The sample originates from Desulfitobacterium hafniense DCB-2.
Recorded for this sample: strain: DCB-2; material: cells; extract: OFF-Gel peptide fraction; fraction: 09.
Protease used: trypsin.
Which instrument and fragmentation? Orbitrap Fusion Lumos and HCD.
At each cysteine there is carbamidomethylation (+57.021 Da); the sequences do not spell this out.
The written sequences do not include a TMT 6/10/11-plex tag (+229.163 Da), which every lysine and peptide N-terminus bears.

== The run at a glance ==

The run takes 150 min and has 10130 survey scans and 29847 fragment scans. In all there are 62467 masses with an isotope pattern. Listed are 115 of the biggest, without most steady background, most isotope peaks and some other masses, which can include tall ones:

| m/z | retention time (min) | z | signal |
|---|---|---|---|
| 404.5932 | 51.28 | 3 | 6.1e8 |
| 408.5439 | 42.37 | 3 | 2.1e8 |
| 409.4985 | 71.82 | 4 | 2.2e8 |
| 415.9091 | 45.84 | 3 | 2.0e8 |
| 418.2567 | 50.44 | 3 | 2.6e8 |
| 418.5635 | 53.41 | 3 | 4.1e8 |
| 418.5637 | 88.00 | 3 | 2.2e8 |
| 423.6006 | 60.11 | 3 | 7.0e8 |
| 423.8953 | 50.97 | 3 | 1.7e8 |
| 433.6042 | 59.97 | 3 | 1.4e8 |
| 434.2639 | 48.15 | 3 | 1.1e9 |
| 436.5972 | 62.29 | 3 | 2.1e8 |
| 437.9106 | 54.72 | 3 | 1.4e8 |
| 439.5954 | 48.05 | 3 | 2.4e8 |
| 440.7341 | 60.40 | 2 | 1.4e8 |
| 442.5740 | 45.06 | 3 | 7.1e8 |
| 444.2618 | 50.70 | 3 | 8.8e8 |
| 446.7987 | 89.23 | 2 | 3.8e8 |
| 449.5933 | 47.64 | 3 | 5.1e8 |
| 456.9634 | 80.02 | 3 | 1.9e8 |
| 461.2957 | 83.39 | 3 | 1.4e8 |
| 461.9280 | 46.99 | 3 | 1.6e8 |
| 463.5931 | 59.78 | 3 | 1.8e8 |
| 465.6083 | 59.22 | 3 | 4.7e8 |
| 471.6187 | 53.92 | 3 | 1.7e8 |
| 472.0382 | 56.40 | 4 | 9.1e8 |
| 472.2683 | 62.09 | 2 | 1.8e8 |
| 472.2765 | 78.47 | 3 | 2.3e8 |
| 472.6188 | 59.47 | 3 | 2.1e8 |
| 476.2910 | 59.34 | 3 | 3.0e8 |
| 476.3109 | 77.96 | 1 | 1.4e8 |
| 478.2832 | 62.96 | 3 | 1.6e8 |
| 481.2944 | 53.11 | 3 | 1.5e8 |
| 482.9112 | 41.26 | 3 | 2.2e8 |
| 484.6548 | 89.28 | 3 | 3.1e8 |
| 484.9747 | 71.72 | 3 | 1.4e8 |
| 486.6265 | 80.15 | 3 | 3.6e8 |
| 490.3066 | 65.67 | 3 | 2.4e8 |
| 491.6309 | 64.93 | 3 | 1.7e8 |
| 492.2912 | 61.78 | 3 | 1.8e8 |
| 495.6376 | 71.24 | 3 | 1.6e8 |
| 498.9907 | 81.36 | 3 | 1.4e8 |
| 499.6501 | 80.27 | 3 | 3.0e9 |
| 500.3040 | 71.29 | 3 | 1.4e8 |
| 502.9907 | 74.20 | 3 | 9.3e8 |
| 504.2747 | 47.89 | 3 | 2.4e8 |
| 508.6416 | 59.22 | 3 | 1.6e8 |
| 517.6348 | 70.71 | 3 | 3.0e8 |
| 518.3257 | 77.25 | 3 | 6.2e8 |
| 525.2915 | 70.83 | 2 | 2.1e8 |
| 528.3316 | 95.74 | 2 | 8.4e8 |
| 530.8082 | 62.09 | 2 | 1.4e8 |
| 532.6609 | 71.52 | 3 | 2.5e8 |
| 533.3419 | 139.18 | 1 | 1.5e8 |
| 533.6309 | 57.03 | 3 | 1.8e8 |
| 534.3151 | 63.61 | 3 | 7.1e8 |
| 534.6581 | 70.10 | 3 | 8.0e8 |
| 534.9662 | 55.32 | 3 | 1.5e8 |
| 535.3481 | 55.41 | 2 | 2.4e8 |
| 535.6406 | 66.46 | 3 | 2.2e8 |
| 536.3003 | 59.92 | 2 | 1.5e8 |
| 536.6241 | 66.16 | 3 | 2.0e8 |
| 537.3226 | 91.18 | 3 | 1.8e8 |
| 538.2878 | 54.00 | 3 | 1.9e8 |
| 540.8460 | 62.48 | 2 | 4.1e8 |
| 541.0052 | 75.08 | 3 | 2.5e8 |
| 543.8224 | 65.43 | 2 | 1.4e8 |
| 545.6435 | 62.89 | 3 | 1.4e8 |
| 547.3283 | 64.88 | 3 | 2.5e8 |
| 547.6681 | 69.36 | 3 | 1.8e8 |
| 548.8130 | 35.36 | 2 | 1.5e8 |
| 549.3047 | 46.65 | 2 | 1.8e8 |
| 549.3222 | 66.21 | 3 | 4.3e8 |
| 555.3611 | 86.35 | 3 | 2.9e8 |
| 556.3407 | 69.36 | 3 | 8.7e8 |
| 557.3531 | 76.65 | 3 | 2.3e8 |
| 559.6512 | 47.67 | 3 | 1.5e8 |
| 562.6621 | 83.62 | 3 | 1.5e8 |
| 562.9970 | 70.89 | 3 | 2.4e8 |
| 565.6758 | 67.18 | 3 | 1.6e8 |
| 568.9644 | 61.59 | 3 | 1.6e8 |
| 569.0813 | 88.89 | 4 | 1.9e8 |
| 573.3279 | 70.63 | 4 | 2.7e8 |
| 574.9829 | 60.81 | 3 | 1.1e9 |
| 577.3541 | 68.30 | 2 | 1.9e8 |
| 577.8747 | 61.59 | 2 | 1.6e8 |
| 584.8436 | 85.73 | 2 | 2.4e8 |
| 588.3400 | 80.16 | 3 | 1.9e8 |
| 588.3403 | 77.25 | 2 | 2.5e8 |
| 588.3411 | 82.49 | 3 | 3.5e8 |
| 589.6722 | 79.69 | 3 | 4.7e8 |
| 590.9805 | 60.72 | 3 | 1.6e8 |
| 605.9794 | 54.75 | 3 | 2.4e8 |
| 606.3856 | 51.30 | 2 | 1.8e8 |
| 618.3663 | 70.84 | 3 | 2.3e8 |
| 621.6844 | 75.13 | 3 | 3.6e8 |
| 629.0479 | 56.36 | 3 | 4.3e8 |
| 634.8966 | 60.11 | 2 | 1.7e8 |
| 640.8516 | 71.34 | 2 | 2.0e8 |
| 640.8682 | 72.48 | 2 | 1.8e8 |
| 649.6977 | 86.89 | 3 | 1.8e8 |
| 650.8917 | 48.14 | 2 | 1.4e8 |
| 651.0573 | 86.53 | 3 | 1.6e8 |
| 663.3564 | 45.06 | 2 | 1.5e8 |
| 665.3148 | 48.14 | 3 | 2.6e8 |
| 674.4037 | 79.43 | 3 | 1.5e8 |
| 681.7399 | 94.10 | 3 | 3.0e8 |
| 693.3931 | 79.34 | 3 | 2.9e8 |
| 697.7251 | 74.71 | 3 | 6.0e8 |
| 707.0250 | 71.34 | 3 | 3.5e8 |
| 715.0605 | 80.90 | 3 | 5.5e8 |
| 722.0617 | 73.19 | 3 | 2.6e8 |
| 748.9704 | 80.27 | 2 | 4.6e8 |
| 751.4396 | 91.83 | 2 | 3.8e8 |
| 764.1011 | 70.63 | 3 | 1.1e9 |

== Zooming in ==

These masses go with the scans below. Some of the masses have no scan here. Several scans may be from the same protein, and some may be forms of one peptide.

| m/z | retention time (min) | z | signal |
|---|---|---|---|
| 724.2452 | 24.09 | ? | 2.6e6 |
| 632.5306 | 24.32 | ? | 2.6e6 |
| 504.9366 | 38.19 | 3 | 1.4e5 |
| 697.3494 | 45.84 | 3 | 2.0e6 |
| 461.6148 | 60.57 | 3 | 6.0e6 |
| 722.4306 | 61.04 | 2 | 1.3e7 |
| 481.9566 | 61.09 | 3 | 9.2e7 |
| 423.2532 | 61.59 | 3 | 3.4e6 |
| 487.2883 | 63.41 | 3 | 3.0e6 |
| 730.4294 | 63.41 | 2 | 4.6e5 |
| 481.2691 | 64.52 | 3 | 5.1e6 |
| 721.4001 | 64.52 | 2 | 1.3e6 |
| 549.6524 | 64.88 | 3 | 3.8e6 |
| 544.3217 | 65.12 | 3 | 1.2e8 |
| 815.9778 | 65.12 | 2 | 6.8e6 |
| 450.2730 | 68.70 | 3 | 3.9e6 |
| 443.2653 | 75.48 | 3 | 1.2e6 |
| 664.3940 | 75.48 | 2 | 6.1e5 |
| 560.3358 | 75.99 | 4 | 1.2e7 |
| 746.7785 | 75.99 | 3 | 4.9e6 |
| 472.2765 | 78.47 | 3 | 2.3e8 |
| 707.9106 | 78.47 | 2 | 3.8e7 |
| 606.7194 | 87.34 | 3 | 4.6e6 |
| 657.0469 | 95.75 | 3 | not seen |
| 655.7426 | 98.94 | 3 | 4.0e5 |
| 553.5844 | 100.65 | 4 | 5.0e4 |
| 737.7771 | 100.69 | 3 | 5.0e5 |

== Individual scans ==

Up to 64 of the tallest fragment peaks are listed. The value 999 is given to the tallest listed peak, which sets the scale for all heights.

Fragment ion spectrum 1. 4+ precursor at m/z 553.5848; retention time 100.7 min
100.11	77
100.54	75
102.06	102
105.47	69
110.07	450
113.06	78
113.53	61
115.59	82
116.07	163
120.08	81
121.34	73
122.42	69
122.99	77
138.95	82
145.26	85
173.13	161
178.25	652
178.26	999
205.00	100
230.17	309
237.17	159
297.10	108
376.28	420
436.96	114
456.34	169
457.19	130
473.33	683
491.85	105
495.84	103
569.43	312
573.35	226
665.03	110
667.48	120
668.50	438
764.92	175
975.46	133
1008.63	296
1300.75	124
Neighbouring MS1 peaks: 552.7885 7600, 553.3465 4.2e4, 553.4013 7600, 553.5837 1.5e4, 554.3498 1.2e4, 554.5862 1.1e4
What it could be:
1. LILVPNEHYYGPIPK: almost certain
Source protein: Extracellular solute-binding protein family 5 (Dhaf_2550, B8FV68)
Peak labels: 102.06 E immonium | 110.07 H immonium | 230.17 cleaved tag | 237.17 y2^2+ | 376.28 y1 | 456.34 b2 | 473.33 y2 | 569.43 b3 | 573.35 b8^2+ | 668.50 b4 | 764.92 b11^2+ | 1008.63 b7

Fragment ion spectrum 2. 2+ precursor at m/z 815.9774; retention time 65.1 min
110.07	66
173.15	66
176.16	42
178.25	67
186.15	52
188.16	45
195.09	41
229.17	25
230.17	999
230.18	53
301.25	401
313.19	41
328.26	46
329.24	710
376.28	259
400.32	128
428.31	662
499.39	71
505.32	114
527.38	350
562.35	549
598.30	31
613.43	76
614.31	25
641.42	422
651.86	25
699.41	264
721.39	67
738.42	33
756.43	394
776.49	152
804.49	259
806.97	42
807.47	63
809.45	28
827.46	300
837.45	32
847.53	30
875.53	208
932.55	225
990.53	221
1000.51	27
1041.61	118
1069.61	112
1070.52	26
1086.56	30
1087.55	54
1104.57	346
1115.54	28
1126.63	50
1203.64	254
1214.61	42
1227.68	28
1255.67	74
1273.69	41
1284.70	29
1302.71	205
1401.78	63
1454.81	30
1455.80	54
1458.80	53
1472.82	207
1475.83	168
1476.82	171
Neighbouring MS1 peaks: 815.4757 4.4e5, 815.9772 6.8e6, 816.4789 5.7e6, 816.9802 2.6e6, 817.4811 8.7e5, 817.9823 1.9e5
What it could be:
1. VVVNYAGHGEK: almost certain
Source protein: 3-oxoacyl-[acyl-carrier-protein] reductase (Dhaf_3817, B8FRS3)
Peak labels: 110.07 H immonium | 195.09 internal-GH | 230.17 cleaved tag | 301.25 a1 | 313.19 internal-VVN | 329.24 b1 | 376.28 y1 | 400.32 a2 | 428.31 b2 | 499.39 a3 | 505.32 y2 | 527.38 b3 | 562.35 y3 | 613.43 a4 | 641.42 b4 | 651.86 y10^2+ | 699.41 y4 | 738.42 y5-H2O | 756.43 y5 | 776.49 a5 | 804.49 b5 | 806.97 precursor-H2O^2+ | 807.47 precursor-NH3^2+ | 809.45 y6-H2O | 827.46 y6 | 847.53 a6 | 875.53 b6 | 932.55 b7 | 990.53 y7 | 1041.61 a8 | 1069.61 b8 | 1086.56 y8-H2O | 1087.55 y8-NH3 | 1104.57 y8 | 1126.63 b9 | 1203.64 y9 | 1227.68 a10 | 1255.67 b10 | 1284.70 y10-H2O | 1302.71 y10

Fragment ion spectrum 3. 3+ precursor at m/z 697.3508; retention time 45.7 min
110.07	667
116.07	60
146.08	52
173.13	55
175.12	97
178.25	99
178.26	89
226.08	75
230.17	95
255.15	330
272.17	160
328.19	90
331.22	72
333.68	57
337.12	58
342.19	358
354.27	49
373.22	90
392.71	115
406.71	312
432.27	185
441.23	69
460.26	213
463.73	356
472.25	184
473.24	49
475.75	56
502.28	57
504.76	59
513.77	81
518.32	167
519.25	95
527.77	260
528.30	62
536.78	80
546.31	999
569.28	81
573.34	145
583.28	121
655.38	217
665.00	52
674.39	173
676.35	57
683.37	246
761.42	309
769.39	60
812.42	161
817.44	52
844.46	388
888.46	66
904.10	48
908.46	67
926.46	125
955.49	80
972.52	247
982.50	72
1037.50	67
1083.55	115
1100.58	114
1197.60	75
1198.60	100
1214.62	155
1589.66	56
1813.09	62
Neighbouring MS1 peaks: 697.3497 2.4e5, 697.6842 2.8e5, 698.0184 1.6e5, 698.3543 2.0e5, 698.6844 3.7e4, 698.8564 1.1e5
What it could be:
1. TTNHENQQM[+15.9949]STLSTPR: almost certain
Source protein: Cobyrinate a,c-diamide synthase (cbiA, B8G0R1)
Peak labels: 110.07 H immonium | 175.12 y1 | 230.17 cleaved tag | 255.15 y2-NH3 | 272.17 y2 | 331.22 b1 | 333.68 b4-NH3^2+ | 342.19 b4^2+ | 373.22 y3 | 406.71 b5^2+ | 432.27 b2 | 460.26 y4 | 463.73 b6^2+ | 518.32 a3 | 519.25 b7-NH3^2+ | 527.77 b7^2+ | 528.30 b3-H2O | 546.31 b3 | 573.34 y5 | 583.28 b8-NH3^2+ | 655.38 a4 | 674.39 y6 | 683.37 b4 | 761.42 y7 | 812.42 b5 | 844.46 y8-CH4SO | 908.46 y8 | 926.46 b6 | 972.52 y9-CH4SO | 1037.50 b7-NH3 | 1100.58 y10-CH4SO | 1214.62 y11-CH4SO

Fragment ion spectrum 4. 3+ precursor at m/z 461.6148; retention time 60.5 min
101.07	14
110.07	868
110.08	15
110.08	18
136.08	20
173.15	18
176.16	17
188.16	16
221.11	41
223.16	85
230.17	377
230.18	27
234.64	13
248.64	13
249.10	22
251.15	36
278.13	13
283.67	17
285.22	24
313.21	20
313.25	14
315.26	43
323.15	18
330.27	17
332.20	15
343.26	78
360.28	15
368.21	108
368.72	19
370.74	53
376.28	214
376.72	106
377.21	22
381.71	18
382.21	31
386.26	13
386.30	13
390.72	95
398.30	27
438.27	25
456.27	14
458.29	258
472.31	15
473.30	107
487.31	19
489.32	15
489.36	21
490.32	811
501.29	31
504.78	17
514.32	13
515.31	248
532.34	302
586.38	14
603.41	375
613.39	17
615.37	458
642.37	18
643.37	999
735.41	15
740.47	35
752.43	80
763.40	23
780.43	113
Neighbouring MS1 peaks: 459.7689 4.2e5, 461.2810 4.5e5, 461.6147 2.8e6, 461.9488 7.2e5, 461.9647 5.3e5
What it could be:
1. LDGQHINK: almost certain
Source protein: GCN5-related N-acetyltransferase (Dhaf_2448, B8FU62)
Peak labels: 101.07 Q immonium | 110.07 H immonium | 223.16 internal-HI-CO | 230.17 cleaved tag | 251.15 internal-HI | 315.26 a1 | 323.15 internal-GQH | 343.26 b1 | 370.74 y4^2+ | 376.28 y1 | 381.71 b5-H2O^2+ | 382.21 b5-NH3^2+ | 390.72 b5^2+ | 458.29 b2 | 472.31 y2-H2O | 473.30 y2-NH3 | 487.31 a3 | 490.32 y2 | 515.31 b3 | 586.38 y3-NH3 | 603.41 y3 | 615.37 a4 | 643.37 b4 | 740.47 y4 | 752.43 a5 | 763.40 b5-NH3 | 780.43 b5

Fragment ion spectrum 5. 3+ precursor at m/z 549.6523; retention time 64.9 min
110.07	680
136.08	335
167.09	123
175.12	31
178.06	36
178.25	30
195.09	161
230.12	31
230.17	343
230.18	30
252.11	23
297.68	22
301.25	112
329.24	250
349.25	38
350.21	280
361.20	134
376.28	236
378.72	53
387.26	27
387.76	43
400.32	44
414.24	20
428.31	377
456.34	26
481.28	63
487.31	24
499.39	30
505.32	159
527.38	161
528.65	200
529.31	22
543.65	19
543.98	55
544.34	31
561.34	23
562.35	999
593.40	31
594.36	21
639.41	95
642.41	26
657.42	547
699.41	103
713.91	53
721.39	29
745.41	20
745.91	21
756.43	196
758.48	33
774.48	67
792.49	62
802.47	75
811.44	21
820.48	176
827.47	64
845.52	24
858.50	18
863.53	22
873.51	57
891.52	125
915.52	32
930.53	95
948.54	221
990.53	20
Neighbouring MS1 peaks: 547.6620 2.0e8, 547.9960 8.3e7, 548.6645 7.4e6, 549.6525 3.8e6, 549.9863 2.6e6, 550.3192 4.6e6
What it could be: no reliable match

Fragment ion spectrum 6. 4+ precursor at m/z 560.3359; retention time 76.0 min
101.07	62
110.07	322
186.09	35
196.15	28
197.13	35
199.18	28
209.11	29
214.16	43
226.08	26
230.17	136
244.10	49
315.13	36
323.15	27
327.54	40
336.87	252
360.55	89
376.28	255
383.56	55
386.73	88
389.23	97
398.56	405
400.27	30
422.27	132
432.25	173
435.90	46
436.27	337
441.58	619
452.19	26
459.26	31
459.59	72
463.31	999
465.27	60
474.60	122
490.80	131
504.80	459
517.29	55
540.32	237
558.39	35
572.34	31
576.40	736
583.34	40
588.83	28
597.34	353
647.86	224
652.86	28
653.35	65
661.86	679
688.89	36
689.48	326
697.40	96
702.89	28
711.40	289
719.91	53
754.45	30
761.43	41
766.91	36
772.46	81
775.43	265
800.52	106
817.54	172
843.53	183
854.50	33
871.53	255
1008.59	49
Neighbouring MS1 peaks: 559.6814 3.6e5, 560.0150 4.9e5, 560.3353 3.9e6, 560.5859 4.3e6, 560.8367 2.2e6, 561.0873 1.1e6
What it could be:
1. RGEISVHANEVQILSK: almost certain
Source protein: Lysine--tRNA ligase (lysS, B8FZE8)
Peak labels: 101.07 Q immonium | 110.07 H immonium | 186.09 internal-AN | 209.11 internal-HA | 226.08 internal-NE-H2O | 230.17 cleaved tag | 244.10 internal-NE | 315.13 internal-ANE | 323.15 internal-HAN | 336.87 b7^3+ | 360.55 b8^3+ | 376.28 y1 | 386.73 b5^2+ | 398.56 b9^3+ | 400.27 y5-H2O^2+ | 436.27 b6^2+ | 441.58 b10^3+ | 452.19 internal-HANE | 463.31 y2 | 474.60 b11^3+ | 504.80 b7^2+ | 517.29 b12^3+ | 540.32 b8^2+ | 558.39 y3-H2O | 572.34 b3 | 576.40 y3 | 588.83 b9-NH3^2+ | 597.34 b9^2+ | 652.86 b10-H2O^2+ | 653.35 b10-NH3^2+ | 661.86 b10^2+ | 689.48 y4 | 702.89 b11-NH3^2+ | 711.40 b11^2+ | 754.45 b5-H2O | 766.91 b12-NH3^2+ | 772.46 b5 | 775.43 b12^2+ | 800.52 y5-NH3 | 817.54 y5 | 843.53 a6 | 854.50 b6-NH3 | 871.53 b6 | 1008.59 b7

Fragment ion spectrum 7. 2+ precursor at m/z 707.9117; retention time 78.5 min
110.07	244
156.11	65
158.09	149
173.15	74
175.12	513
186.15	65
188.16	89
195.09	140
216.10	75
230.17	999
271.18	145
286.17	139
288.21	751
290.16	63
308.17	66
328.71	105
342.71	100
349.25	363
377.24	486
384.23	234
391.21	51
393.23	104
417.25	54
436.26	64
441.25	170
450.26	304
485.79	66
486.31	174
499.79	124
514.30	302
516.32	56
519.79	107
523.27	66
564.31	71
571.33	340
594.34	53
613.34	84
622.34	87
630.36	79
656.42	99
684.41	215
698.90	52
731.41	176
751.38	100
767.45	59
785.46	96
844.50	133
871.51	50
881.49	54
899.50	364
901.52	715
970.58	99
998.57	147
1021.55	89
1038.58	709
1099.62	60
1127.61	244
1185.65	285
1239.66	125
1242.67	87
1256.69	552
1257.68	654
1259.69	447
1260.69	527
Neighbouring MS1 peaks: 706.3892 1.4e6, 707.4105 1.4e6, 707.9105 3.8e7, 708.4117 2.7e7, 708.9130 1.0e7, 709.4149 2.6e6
What it could be:
1. FHGLTNVELR: almost certain
Source protein: Lysine--tRNA ligase (lysS, B8FZE8)
Peak labels: 110.07 H immonium | 158.09 y1-NH3 | 175.12 y1 | 195.09 internal-HG | 216.10 internal-TN | 230.17 cleaved tag | 271.18 y2-NH3 | 288.21 y2 | 308.17 internal-HGL | 349.25 a1 | 377.24 b1 | 384.23 b5-H2O^2+ | 393.23 b5^2+ | 417.25 y3 | 441.25 b6-H2O^2+ | 450.26 b6^2+ | 486.31 a2 | 499.79 b7^2+ | 514.30 b2 | 516.32 y4 | 519.79 y9^2+ | 564.31 b8^2+ | 571.33 b3 | 613.34 y5-NH3 | 630.36 y5 | 656.42 a4 | 684.41 b4 | 698.90 precursor-H2O^2+ | 731.41 y6 | 767.45 b5-H2O | 785.46 b5 | 844.50 y7 | 871.51 a6 | 881.49 b6-H2O | 899.50 b6 | 901.52 y8 | 970.58 a7 | 998.57 b7 | 1021.55 y9-NH3 | 1038.58 y9 | 1099.62 a8 | 1127.61 b8

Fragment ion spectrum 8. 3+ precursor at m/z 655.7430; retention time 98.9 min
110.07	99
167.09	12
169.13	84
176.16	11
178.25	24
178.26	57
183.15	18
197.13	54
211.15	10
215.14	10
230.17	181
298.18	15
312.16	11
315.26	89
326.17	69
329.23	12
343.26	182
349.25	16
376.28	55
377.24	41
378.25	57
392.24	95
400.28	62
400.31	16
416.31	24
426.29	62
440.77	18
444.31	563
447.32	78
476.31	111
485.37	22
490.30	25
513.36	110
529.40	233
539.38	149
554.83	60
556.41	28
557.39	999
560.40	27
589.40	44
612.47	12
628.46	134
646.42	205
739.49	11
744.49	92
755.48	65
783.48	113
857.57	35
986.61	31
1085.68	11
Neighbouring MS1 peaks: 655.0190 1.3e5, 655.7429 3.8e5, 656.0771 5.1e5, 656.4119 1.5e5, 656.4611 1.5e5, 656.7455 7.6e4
What it could be:
1. FVIGHPVEISPLAK: almost certain
Source protein: Lysine--tRNA ligase (lysS, B8FZE8)
Peak labels: 110.07 H immonium | 230.17 cleaved tag | 298.18 internal-ISP | 326.17 internal-PVE | 329.23 y4^2+ | 349.25 a1 | 376.28 y1 | 377.24 b1 | 392.24 b5^2+ | 440.77 b6^2+ | 447.32 y2 | 476.31 b2 | 490.30 b7^2+ | 554.83 b8^2+ | 560.40 y3 | 589.40 b3 | 646.42 b4 | 744.49 y5 | 755.48 a5 | 783.48 b5 | 857.57 y6 | 986.61 y7 | 1085.68 y8

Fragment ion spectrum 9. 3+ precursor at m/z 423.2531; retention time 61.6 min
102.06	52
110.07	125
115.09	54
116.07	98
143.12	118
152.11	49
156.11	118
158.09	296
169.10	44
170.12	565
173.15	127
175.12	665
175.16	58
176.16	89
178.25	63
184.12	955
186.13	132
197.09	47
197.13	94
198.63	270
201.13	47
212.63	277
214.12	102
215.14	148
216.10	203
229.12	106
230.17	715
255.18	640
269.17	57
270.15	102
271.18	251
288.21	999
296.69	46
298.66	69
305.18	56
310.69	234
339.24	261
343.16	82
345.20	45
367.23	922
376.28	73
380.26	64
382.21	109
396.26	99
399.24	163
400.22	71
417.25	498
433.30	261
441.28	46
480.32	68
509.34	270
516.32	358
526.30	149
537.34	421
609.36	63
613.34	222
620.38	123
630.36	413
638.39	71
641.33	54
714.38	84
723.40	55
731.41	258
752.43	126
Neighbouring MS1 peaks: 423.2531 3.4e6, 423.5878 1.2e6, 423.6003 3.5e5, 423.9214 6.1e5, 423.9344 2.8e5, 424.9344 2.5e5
Compared with scan 7, this peptide measures about 147.07 Da lighter. The peaks in common include that scan's y1, y2, y3, y4, y5 and y6. Moved by the same mass: scan 7's b2 to 367.23 (b1 here), b4 to 537.34 (b3 here), b5 to 638.39 (b4 here), b6 to 752.43 (b5 here).
What it could be:
1. HGLTNVELR: almost certain
Source protein: Lysine--tRNA ligase (lysS, B8FZE8)
Peak labels: 102.06 E immonium | 110.07 H immonium | 158.09 y1-NH3 | 175.12 y1 | 184.12 b1^2+ | 186.13 internal-NV-CO | 197.13 internal-LT-H2O | 201.13 internal-VE-CO | 212.63 b2^2+ | 214.12 internal-NV | 215.14 internal-LT | 216.10 internal-TN | 229.12 internal-VE | 230.17 cleaved tag | 269.17 b3^2+ | 271.18 y2-NH3 | 288.21 y2 | 310.69 b4-H2O^2+ | 339.24 a1 | 343.16 internal-NVE | 367.23 b1 | 396.26 a2 | 399.24 y3-H2O | 400.22 y3-NH3 | 417.25 y3 | 509.34 a3 | 516.32 y4 | 537.34 b3 | 613.34 y5-NH3 | 620.38 b4-H2O | 630.36 y5 | 638.39 b4 | 714.38 y6-NH3 | 731.41 y6 | 752.43 b5

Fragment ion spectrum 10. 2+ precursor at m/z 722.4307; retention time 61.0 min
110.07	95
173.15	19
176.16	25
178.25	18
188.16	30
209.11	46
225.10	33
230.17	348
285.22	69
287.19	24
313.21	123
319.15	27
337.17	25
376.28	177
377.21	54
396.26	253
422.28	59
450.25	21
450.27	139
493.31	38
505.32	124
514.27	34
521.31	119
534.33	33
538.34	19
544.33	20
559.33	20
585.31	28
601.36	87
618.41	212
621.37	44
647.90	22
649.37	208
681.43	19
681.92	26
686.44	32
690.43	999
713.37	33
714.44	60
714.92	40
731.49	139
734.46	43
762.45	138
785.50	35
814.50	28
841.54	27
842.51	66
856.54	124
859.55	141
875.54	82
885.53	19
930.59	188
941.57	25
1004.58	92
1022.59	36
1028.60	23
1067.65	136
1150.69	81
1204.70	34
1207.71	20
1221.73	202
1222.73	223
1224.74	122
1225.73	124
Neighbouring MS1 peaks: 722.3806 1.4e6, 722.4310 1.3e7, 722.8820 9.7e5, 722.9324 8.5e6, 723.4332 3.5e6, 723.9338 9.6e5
What it could be:
1. M[+15.9949]HAQILEK: almost certain
Source protein: Rubrerythrin (Dhaf_2304, B8FTA1)
Peak labels: 110.07 H immonium | 230.17 cleaved tag | 337.17 internal-HAQ | 376.28 y1 | 377.21 b1 | 450.25 internal-HAQI | 450.27 b2-CH4SO | 505.32 y2 | 514.27 b2 | 521.31 b3-CH4SO | 534.33 y7^2+ | 585.31 b3 | 618.41 y3 | 649.37 b4-CH4SO | 690.43 precursor-CH4SO^2+ | 713.37 b4 | 731.49 y4 | 762.45 b5-CH4SO | 841.54 y5-H2O | 859.55 y5 | 875.54 b6-CH4SO | 930.59 y6 | 1004.58 b7-CH4SO | 1067.65 y7

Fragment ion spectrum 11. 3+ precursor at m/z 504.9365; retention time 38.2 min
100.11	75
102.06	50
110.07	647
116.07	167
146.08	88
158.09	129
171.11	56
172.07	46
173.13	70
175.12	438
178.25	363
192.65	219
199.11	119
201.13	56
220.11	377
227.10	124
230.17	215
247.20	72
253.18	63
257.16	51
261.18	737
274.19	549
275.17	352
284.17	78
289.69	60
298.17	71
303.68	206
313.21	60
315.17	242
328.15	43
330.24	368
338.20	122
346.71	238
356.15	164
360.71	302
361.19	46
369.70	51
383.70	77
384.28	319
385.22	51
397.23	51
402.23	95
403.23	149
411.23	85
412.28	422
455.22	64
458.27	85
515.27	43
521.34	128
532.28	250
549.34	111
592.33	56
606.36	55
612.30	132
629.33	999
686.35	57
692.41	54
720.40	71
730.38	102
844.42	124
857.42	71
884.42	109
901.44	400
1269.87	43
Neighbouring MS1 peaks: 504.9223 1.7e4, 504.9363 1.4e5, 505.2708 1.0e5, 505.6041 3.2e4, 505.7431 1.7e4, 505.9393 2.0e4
What it could be: none found

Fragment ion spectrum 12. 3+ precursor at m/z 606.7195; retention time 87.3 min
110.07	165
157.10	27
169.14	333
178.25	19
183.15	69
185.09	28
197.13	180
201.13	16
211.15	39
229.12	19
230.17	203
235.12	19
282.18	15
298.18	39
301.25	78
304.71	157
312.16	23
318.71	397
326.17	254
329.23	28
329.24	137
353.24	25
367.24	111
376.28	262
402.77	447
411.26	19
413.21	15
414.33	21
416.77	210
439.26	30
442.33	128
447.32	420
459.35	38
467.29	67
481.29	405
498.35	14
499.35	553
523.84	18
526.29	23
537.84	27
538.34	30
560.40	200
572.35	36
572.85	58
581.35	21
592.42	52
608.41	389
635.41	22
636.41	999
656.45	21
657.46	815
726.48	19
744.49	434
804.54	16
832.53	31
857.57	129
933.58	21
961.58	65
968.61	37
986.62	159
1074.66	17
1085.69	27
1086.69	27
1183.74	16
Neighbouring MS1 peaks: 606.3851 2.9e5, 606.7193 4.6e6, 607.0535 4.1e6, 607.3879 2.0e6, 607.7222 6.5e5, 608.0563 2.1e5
Compared with scan 8, this peptide measures about 147.07 Da lighter. The peaks in common include scan 8's y1, y2, y3, y4^2+, y5, y6, y7 and y8. Moved by the same mass, divided by the ion's charge: that scan's b2 to 329.24 (b1 here), b3 to 442.33 (b2 here), b4 to 499.35 (b3 here), b5 to 636.41 (b4 here), b5^2+ to 318.71 (b4^2+ here).
What it could be:
1. VIGHPVEISPLAK: almost certain
Source protein: Lysine--tRNA ligase (lysS, B8FZE8)
Peak labels: 110.07 H immonium | 157.10 internal-SP-CO | 169.14 internal-PV-CO | 183.15 internal-PL-CO | 185.09 internal-SP | 197.13 internal-PV | 201.13 internal-IS | 211.15 internal-PL | 229.12 internal-VE | 230.17 cleaved tag | 235.12 internal-HP | 282.18 internal-PLA | 298.18 internal-ISP | 301.25 a1 | 318.71 b4^2+ | 326.17 internal-PVE | 329.23 y4^2+ | 329.24 b1 | 367.24 b5^2+ | 376.28 y1 | 411.26 internal-ISPL | 414.33 a2 | 416.77 b6^2+ | 439.26 internal-PVEI | 442.33 b2 | 447.32 y2 | 481.29 b7^2+ | 499.35 b3 | 526.29 internal-PVEIS | 537.84 b8^2+ | 538.34 b8^2+ iso1 | 560.40 y3 | 572.35 b9-H2O^2+ | 581.35 b9^2+ | 608.41 a4 | 636.41 b4 | 657.46 y4 | 726.48 y5-H2O | 744.49 y5 | 804.54 a6 | 832.53 b6 | 857.57 y6 | 933.58 a7 | 961.58 b7 | 968.61 y7-H2O | 986.62 y7 | 1074.66 b8 | 1085.69 y8 | 1086.69 y8 iso1

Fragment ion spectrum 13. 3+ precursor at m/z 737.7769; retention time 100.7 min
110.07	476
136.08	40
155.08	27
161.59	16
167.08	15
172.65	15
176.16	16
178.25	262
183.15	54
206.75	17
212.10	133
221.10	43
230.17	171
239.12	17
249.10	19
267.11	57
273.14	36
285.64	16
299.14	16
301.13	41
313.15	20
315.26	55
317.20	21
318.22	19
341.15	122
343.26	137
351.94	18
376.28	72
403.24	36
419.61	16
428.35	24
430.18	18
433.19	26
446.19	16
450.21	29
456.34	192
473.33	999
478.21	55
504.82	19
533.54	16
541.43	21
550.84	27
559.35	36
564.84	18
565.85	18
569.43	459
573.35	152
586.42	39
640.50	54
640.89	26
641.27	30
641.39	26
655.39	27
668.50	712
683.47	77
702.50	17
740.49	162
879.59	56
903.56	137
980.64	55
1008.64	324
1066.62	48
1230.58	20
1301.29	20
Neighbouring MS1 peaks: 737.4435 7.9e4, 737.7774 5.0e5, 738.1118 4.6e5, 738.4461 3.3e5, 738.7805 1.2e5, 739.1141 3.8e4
Same neutral mass as scan 1, in a different charge state and at about the same time. Recurring here: that scan's b2, b3, b4, b7, b8^2+, y1 and y2.
What it could be:
1. LILVPNEHYYGPIPK: almost certain
Source protein: Extracellular solute-binding protein family 5 (Dhaf_2550, B8FV68)
Peak labels: 110.07 H immonium | 136.08 Y immonium | 155.08 internal-GP | 212.10 internal-PN | 230.17 cleaved tag | 239.12 internal-EH-CO | 249.10 internal-EH-H2O | 267.11 internal-EH | 273.14 internal-HY-CO | 301.13 internal-HY | 315.26 a1 | 341.15 internal-PNE | 343.26 b1 | 376.28 y1 | 428.35 a2 | 430.18 internal-EHY | 456.34 b2 | 473.33 y2 | 478.21 internal-PNEH | 541.43 a3 | 564.84 b8-NH3^2+ | 569.43 b3 | 573.35 b8^2+ | 586.42 y3 | 640.50 a4 | 641.27 internal-PNEHY | 668.50 b4 | 683.47 y4 | 740.49 y5 | 879.59 b6 | 903.56 y6 | 980.64 a7 | 1008.64 b7 | 1066.62 y7

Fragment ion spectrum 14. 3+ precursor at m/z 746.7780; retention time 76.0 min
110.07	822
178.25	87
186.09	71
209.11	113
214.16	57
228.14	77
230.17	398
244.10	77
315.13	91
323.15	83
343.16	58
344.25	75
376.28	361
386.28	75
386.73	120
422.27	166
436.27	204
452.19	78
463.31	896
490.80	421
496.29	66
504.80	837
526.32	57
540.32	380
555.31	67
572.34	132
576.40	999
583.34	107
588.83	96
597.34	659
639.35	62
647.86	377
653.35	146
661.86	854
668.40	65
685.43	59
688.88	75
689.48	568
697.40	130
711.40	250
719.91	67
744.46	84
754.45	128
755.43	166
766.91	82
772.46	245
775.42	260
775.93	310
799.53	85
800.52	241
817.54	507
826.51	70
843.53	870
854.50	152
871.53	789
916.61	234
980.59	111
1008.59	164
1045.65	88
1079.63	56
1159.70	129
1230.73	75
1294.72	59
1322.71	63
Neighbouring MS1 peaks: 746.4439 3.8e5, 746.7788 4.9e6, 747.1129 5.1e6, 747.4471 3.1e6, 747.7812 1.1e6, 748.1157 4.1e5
Same neutral mass as scan 6, at another charge and at about the same time. The peaks in common include that scan's b10^2+, b11^2+, b12^2+, y1, y2, y3, y4 and y5.
What it could be:
1. RGEISVHANEVQILSK: almost certain
Source protein: Lysine--tRNA ligase (lysS, B8FZE8)
Peak labels: 110.07 H immonium | 186.09 internal-AN | 209.11 internal-HA | 228.14 internal-VQ | 230.17 cleaved tag | 244.10 internal-NE | 315.13 internal-ANE | 323.15 internal-HAN | 343.16 internal-NEV | 376.28 y1 | 386.28 b1 | 386.73 b5^2+ | 436.27 b6^2+ | 452.19 internal-HANE | 463.31 y2 | 496.29 b7-NH3^2+ | 504.80 b7^2+ | 540.32 b8^2+ | 555.31 b3-NH3 | 572.34 b3 | 576.40 y3 | 588.83 b9-NH3^2+ | 597.34 b9^2+ | 653.35 b10-NH3^2+ | 661.86 b10^2+ | 668.40 b4-NH3 | 685.43 b4 | 689.48 y4 | 711.40 b11^2+ | 744.46 a5 | 754.45 b5-H2O | 755.43 b5-NH3 | 766.91 b12-NH3^2+ | 772.46 b5 | 775.42 b12^2+ | 775.93 b12^2+ iso1 | 799.53 y5-H2O | 800.52 y5-NH3 | 817.54 y5 | 843.53 a6 | 854.50 b6-NH3 | 871.53 b6 | 916.61 y6 | 980.59 a7 | 1008.59 b7 | 1045.65 y7 | 1079.63 b8 | 1159.70 y8 | 1230.73 y9 | 1294.72 a10 | 1322.71 b10

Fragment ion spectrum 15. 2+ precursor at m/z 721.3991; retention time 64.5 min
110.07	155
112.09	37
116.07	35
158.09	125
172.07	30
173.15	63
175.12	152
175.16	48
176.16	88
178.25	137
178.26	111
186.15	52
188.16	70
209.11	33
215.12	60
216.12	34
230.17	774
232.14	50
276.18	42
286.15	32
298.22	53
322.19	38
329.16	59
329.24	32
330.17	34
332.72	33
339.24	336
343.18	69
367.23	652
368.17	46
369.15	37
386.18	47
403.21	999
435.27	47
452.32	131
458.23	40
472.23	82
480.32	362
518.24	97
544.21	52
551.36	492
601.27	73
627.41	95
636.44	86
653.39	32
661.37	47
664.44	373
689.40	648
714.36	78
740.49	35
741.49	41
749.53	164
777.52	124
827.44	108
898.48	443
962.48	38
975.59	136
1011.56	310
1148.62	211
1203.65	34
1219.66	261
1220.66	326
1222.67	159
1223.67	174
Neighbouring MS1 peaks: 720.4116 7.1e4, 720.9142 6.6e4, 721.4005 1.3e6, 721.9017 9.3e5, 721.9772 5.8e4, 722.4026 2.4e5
What it could be:
1. HIAIIM[+15.9949]DGNGR: almost certain
Source protein: Isoprenyl transferase (Dhaf_3705, B8FRG1)
Peak labels: 110.07 H immonium | 112.09 R-NH3 immonium | 158.09 y1-NH3 | 172.07 internal-GN | 175.12 y1 | 215.12 y2-NH3 | 230.17 cleaved tag | 232.14 y2 | 298.22 internal-IAI | 329.16 y3-NH3 | 339.24 a1 | 367.23 b1 | 386.18 y4-NH3 | 403.21 y4 | 452.32 a2 | 480.32 b2 | 518.24 y5 | 551.36 b3 | 601.27 y6-CH4SO | 636.44 a4 | 664.44 b4 | 689.40 precursor-CH4SO^2+ | 714.36 y7-CH4SO | 749.53 a5 | 777.52 b5 | 827.44 y8-CH4SO | 898.48 y9-CH4SO | 962.48 y9 | 975.59 b7-CH4SO | 1011.56 y10-CH4SO

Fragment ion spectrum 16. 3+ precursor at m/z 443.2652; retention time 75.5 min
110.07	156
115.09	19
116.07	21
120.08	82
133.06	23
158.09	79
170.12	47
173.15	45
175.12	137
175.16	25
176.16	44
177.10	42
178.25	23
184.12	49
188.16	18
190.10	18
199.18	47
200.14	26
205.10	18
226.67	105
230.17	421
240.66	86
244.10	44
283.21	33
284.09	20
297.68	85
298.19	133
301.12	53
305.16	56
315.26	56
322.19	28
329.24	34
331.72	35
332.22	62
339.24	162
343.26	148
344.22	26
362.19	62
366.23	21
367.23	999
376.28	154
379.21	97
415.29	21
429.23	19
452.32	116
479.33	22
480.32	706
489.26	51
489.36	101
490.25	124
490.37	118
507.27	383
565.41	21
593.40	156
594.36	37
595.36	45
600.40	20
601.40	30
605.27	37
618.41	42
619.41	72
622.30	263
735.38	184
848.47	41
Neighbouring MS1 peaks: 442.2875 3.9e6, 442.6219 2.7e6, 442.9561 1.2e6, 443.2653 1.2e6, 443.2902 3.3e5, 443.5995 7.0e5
What it could be:
1. HILIDQGFR: almost certain
Source protein: Beta-lactamase (Dhaf_2881, B8FXI5)
Peak labels: 110.07 H immonium | 120.08 F immonium | 158.09 y1-NH3 | 175.12 y1 | 177.10 internal-GF-CO | 184.12 b1^2+ | 205.10 internal-GF | 230.17 cleaved tag | 240.66 b2^2+ | 244.10 internal-DQ | 301.12 internal-DQG | 305.16 y2-NH3 | 322.19 y2 | 339.24 a1 | 362.19 y3-NH3 | 367.23 b1 | 379.21 y3 | 452.32 a2 | 480.32 b2 | 489.26 y4-H2O | 490.25 y4-NH3 | 507.27 y4 | 565.41 a3 | 593.40 b3 | 605.27 y5-NH3 | 622.30 y5 | 735.38 y6 | 848.47 y7

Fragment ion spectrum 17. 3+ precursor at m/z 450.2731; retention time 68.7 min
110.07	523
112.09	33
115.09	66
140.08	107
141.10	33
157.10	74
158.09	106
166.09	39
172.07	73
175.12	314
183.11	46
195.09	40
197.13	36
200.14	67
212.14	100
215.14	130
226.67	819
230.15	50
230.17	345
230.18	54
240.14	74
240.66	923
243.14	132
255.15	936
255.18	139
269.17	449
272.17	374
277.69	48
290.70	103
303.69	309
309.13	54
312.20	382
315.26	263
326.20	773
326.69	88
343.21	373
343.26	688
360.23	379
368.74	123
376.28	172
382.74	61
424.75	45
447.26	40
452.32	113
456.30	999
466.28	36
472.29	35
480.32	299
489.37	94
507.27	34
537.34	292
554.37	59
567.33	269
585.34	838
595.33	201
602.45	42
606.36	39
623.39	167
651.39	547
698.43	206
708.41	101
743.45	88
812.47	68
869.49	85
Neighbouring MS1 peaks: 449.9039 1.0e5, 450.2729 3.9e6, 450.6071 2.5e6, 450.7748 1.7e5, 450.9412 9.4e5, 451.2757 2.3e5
What it could be:
1. LHGNIELAPR: almost certain
Source protein: ATP phosphoribosyltransferase (hisG, B8FP18)
Peak labels: 110.07 H immonium | 112.09 R-NH3 immonium | 158.09 y1-NH3 | 172.07 internal-GN | 175.12 y1 | 195.09 internal-HG | 215.14 internal-IE-CO | 230.17 cleaved tag | 240.66 b2^2+ | 243.14 internal-IE | 255.15 y2-NH3 | 269.17 b3^2+ | 272.17 y2 | 309.13 internal-HGN | 315.26 a1 | 326.20 b4^2+ | 343.21 y3 | 343.26 b1 | 382.74 b5^2+ | 447.26 b6^2+ | 452.32 a2 | 456.30 y4 | 480.32 b2 | 537.34 b3 | 567.33 y5-H2O | 585.34 y5 | 623.39 a4 | 651.39 b4 | 698.43 y6 | 812.47 y7 | 869.49 y8

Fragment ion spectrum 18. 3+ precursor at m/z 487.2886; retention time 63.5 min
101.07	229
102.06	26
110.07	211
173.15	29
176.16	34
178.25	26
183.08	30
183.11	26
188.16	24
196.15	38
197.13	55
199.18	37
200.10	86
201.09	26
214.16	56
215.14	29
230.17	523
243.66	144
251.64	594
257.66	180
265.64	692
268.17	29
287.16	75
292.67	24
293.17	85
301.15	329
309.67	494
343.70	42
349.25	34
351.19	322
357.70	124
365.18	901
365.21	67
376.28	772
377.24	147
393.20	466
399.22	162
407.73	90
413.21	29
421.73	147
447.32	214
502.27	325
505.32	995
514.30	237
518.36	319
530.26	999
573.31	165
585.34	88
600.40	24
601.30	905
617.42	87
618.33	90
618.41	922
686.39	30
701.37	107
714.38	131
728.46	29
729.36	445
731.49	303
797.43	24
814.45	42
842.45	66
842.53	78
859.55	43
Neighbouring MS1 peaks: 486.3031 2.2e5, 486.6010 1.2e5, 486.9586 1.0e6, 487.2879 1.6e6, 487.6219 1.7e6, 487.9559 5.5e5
Relative to scan 10, the neutral mass is about 16.00 Da heavier. Recurring here: that scan's y1, y2, y3, y4 and y5. Shifted by that mass: scan 10's b1 to 393.20, b2 to 530.26, b3 to 601.30, b4 to 729.36.
What it could be:
1. M[+31.9898]HAQILEK: highly likely
Source protein: Rubrerythrin (Dhaf_2304, B8FTA1)
Peak labels: 101.07 Q immonium | 102.06 E immonium | 110.07 H immonium | 200.10 internal-AQ | 230.17 cleaved tag | 265.64 b2^2+ | 301.15 b3^2+ | 365.18 b4^2+ | 365.21 a1 | 376.28 y1 | 393.20 b1 | 413.21 b5-NH3^2+ | 421.73 b5^2+ | 502.27 a2 | 505.32 y2 | 530.26 b2 | 573.31 a3 | 600.40 y3-H2O | 601.30 b3 | 618.41 y3 | 701.37 a4 | 729.36 b4 | 731.49 y4 | 814.45 a5 | 842.45 b5 | 842.53 y5-NH3 | 859.55 y5

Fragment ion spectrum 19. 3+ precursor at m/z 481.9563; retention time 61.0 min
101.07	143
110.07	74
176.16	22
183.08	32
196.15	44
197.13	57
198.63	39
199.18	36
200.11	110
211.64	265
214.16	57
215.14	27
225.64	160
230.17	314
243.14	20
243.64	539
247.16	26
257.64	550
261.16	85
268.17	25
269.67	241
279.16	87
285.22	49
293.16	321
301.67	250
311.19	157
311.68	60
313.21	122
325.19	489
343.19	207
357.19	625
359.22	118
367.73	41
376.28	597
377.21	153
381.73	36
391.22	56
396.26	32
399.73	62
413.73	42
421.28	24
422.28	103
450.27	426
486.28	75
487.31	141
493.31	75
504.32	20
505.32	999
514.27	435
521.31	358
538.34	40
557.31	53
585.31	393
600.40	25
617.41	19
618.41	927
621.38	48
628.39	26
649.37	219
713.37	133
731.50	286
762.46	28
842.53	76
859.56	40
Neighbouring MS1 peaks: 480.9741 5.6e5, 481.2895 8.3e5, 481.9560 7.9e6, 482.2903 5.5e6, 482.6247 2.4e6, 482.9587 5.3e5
The same neutral mass as scan 10, at another charge and at about the same time. The peaks in common include that scan's b2, b3, b4, y1, y2, y3, y4 and y5.
What it could be:
1. M[+15.9949]HAQILEK: almost certain
Source protein: Rubrerythrin (Dhaf_2304, B8FTA1)
Peak labels: 101.07 Q immonium | 110.07 H immonium | 200.11 internal-AQ | 215.14 internal-LE-CO | 230.17 cleaved tag | 243.14 internal-LE | 257.64 b2^2+ | 293.16 b3^2+ | 357.19 b4^2+ | 376.28 y1 | 377.21 b1 | 413.73 b5^2+ | 421.28 y5-H2O^2+ | 450.27 b2-CH4SO | 486.28 a2 | 487.31 y2-H2O | 505.32 y2 | 514.27 b2 | 521.31 b3-CH4SO | 557.31 a3 | 585.31 b3 | 600.40 y3-H2O | 618.41 y3 | 649.37 b4-CH4SO | 713.37 b4 | 731.50 y4 | 762.46 b5-CH4SO | 842.53 y5-NH3 | 859.56 y5

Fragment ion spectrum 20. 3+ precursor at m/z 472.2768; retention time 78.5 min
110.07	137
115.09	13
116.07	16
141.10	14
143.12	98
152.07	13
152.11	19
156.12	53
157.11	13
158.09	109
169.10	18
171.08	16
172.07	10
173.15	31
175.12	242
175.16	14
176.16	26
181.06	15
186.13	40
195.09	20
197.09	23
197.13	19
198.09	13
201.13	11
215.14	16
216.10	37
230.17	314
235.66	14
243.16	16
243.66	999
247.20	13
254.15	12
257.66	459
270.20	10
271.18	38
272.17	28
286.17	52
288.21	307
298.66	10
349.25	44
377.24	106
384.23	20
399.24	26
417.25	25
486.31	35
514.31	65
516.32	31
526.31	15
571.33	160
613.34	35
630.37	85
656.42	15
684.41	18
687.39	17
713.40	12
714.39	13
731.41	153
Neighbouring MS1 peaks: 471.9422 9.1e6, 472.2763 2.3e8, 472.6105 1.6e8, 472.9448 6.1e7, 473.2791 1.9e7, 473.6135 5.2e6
Same neutral mass as scan 7, in a different charge state and at about the same time. Shared peaks include that scan's b3, b4, y1, y2, y3, y4, y5 and y6.
What it could be:
1. FHGLTNVELR: almost certain
Source protein: Lysine--tRNA ligase (lysS, B8FZE8)
Peak labels: 110.07 H immonium | 157.11 y1-H2O | 158.09 y1-NH3 | 175.12 y1 | 195.09 internal-HG | 197.13 internal-LT-H2O | 198.09 internal-TN-H2O | 215.14 internal-LT | 216.10 internal-TN | 230.17 cleaved tag | 257.66 b2^2+ | 270.20 y2-H2O | 271.18 y2-NH3 | 286.17 b3^2+ | 288.21 y2 | 349.25 a1 | 377.24 b1 | 384.23 b5-H2O^2+ | 399.24 y3-H2O | 417.25 y3 | 486.31 a2 | 514.31 b2 | 516.32 y4 | 571.33 b3 | 613.34 y5-NH3 | 630.37 y5 | 656.42 a4 | 684.41 b4 | 713.40 y6-H2O | 714.39 y6-NH3 | 731.41 y6

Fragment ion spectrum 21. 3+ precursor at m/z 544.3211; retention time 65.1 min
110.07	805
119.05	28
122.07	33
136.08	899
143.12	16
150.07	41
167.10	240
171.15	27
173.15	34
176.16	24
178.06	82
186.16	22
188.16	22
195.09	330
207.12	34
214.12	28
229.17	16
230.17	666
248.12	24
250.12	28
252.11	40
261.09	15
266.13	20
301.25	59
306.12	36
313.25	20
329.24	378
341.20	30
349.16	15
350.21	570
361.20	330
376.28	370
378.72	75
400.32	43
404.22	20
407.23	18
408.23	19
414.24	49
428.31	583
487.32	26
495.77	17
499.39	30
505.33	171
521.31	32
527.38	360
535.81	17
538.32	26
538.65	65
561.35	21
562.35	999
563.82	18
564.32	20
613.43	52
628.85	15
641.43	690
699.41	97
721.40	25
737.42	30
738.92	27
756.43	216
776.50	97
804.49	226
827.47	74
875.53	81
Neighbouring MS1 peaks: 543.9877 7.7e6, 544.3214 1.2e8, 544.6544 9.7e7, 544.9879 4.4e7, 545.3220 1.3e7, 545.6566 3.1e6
The same neutral mass as scan 2, at another charge and at about the same time. Recurring here: scan 2's b5, b6, y1, y2, y3, y4, y5 and y6.
What it could be:
1. VVVNYAGHGEK: almost certain
Source protein: 3-oxoacyl-[acyl-carrier-protein] reductase (Dhaf_3817, B8FRS3)
Peak labels: 110.07 H immonium | 136.08 Y immonium | 167.10 internal-GH-CO | 195.09 internal-GH | 214.12 internal-VN | 230.17 cleaved tag | 252.11 internal-GHG | 266.13 internal-AGH | 301.25 a1 | 329.24 b1 | 341.20 y4-H2O^2+ | 349.16 internal-NYA | 350.21 y4^2+ | 376.28 y1 | 378.72 y5^2+ | 400.32 a2 | 414.24 y6^2+ | 428.31 b2 | 487.32 y2-H2O | 495.77 y7^2+ | 499.39 a3 | 505.33 y2 | 527.38 b3 | 538.32 precursor-H2O^3+ | 562.35 y3 | 563.82 b9^2+ | 564.32 b9^2+ iso1 | 613.43 a4 | 641.43 b4 | 699.41 y4 | 756.43 y5 | 776.50 a5 | 804.49 b5 | 827.47 y6 | 875.53 b6

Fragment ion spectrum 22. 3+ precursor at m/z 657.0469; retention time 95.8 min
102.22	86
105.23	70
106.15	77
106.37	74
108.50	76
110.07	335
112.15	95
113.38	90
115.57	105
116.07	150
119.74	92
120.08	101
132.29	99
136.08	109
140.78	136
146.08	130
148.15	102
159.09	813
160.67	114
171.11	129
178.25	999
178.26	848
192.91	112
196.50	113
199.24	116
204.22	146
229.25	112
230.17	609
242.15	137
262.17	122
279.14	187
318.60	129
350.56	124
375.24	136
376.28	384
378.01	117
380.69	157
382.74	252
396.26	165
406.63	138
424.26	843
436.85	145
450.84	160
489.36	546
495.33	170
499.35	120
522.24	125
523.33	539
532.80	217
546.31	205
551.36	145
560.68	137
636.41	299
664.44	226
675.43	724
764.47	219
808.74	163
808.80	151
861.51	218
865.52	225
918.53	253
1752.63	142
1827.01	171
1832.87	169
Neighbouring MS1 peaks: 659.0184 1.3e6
What it could be:
1. GHVLQTWGWGELK: almost certain
Source protein: Methicillin resistance protein (Dhaf_4843, B8FZ86)
Peak labels: 110.07 H immonium | 159.09 W immonium | 230.17 cleaved tag | 242.15 internal-LQ | 262.17 b3^2+ | 376.28 y1 | 382.74 b5^2+ | 396.26 a2 | 424.26 b2 | 489.36 y2 | 495.33 a3 | 523.33 b3 | 636.41 b4 | 675.43 y4 | 764.47 b5 | 861.51 y5 | 865.52 b6 | 918.53 y6

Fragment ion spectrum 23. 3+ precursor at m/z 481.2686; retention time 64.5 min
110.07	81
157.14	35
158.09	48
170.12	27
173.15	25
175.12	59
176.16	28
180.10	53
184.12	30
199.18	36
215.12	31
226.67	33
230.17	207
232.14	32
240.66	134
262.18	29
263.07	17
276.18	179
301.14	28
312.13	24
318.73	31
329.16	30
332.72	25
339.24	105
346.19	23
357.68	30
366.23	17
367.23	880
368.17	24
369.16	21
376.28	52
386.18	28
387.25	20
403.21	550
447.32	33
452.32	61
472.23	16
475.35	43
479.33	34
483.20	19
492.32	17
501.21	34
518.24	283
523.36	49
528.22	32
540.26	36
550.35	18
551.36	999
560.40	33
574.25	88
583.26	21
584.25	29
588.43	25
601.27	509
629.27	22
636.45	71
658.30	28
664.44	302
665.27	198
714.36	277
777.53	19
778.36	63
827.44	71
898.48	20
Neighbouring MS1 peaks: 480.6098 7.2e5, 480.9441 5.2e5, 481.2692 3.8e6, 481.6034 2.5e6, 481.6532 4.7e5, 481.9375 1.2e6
The same neutral mass as scan 15, at another charge and at about the same time. Shared peaks include that scan's b1, b3, b4, b5, y1, y2, y4 and y5.
What it could be:
1. HIAIIM[+15.9949]DGNGR: almost certain
Source protein: Isoprenyl transferase (Dhaf_3705, B8FRG1)
Peak labels: 110.07 H immonium | 158.09 y1-NH3 | 175.12 y1 | 184.12 b1^2+ | 215.12 y2-NH3 | 230.17 cleaved tag | 232.14 y2 | 240.66 b2^2+ | 263.07 internal-M[+15.9949]D | 276.18 b3^2+ | 329.16 y3-NH3 | 332.72 b4^2+ | 339.24 a1 | 346.19 y3 | 367.23 b1 | 386.18 y4-NH3 | 403.21 y4 | 452.32 a2 | 501.21 y5-NH3 | 518.24 y5 | 523.36 a3 | 551.36 b3 | 601.27 y6-CH4SO | 636.45 a4 | 664.44 b4 | 665.27 y6 | 714.36 y7-CH4SO | 777.53 b5 | 778.36 y7 | 827.44 y8-CH4SO | 898.48 y9-CH4SO

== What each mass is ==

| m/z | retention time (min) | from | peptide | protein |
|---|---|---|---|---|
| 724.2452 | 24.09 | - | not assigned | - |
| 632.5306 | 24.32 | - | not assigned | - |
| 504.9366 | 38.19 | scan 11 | not assigned | - |
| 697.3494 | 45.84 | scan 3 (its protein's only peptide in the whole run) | TTNHENQQM[+15.9949]STLSTPR | cbiA (rests on one peptide) |
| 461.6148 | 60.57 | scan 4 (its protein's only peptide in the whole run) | LDGQHINK | GCN5-related N-acetyltransferase (B8FU62) (rests on one peptide) |
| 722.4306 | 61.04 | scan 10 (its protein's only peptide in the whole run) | M[+15.9949]HAQILEK | Rubrerythrin (B8FTA1) (rests on one peptide) |
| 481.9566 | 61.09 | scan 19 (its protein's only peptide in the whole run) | M[+15.9949]HAQILEK | Rubrerythrin (B8FTA1) (rests on one peptide) |
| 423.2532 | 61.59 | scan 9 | HGLTNVELR | lysS |
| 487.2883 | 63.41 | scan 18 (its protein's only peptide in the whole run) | M[+31.9898]HAQILEK | Rubrerythrin (B8FTA1) (rests on one peptide) |
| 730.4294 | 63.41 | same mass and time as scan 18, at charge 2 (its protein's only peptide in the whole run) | M[+31.9898]HAQILEK | Rubrerythrin (B8FTA1) (rests on one peptide) |
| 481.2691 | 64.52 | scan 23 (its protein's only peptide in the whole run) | HIAIIM[+15.9949]DGNGR | Isoprenyl transferase (B8FRG1) (rests on one peptide) |
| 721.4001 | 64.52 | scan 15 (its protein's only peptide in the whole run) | HIAIIM[+15.9949]DGNGR | Isoprenyl transferase (B8FRG1) (rests on one peptide) |
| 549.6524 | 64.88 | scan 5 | not assigned | - |
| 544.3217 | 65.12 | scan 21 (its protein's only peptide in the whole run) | VVVNYAGHGEK | 3-oxoacyl-[acyl-carrier-protein] reductase (B8FRS3) (rests on one peptide) |
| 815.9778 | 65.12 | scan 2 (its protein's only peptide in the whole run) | VVVNYAGHGEK | 3-oxoacyl-[acyl-carrier-protein] reductase (B8FRS3) (rests on one peptide) |
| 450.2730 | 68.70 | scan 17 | LHGNIELAPR | hisG |
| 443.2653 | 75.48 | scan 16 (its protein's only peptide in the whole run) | HILIDQGFR | Beta-lactamase (B8FXI5) (rests on one peptide) |
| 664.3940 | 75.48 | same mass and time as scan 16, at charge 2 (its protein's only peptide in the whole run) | HILIDQGFR | Beta-lactamase (B8FXI5) (rests on one peptide) |
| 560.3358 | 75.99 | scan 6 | RGEISVHANEVQILSK | lysS |
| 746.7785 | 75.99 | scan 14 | RGEISVHANEVQILSK | lysS |
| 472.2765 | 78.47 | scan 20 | FHGLTNVELR | lysS |
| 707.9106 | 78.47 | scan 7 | FHGLTNVELR | lysS |
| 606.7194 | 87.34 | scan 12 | VIGHPVEISPLAK | lysS |
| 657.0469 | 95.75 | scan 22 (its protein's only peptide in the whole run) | GHVLQTWGWGELK | Methicillin resistance protein (B8FZ86) (rests on one peptide) |
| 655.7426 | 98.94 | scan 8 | FVIGHPVEISPLAK | lysS |
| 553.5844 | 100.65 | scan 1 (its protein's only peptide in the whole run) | LILVPNEHYYGPIPK | Extracellular solute-binding protein family 5 (B8FV68) (rests on one peptide) |
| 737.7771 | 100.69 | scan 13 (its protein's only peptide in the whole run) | LILVPNEHYYGPIPK | Extracellular solute-binding protein family 5 (B8FV68) (rests on one peptide) |

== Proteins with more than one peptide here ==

- Scans 6, 7, 8, 9, 12, 14 and 20: 5 peptides of Lysine--tRNA ligase (lysS, B8FZE8). These scans cover residues 115-130, 139-148 and 370-383 of its 488 residues.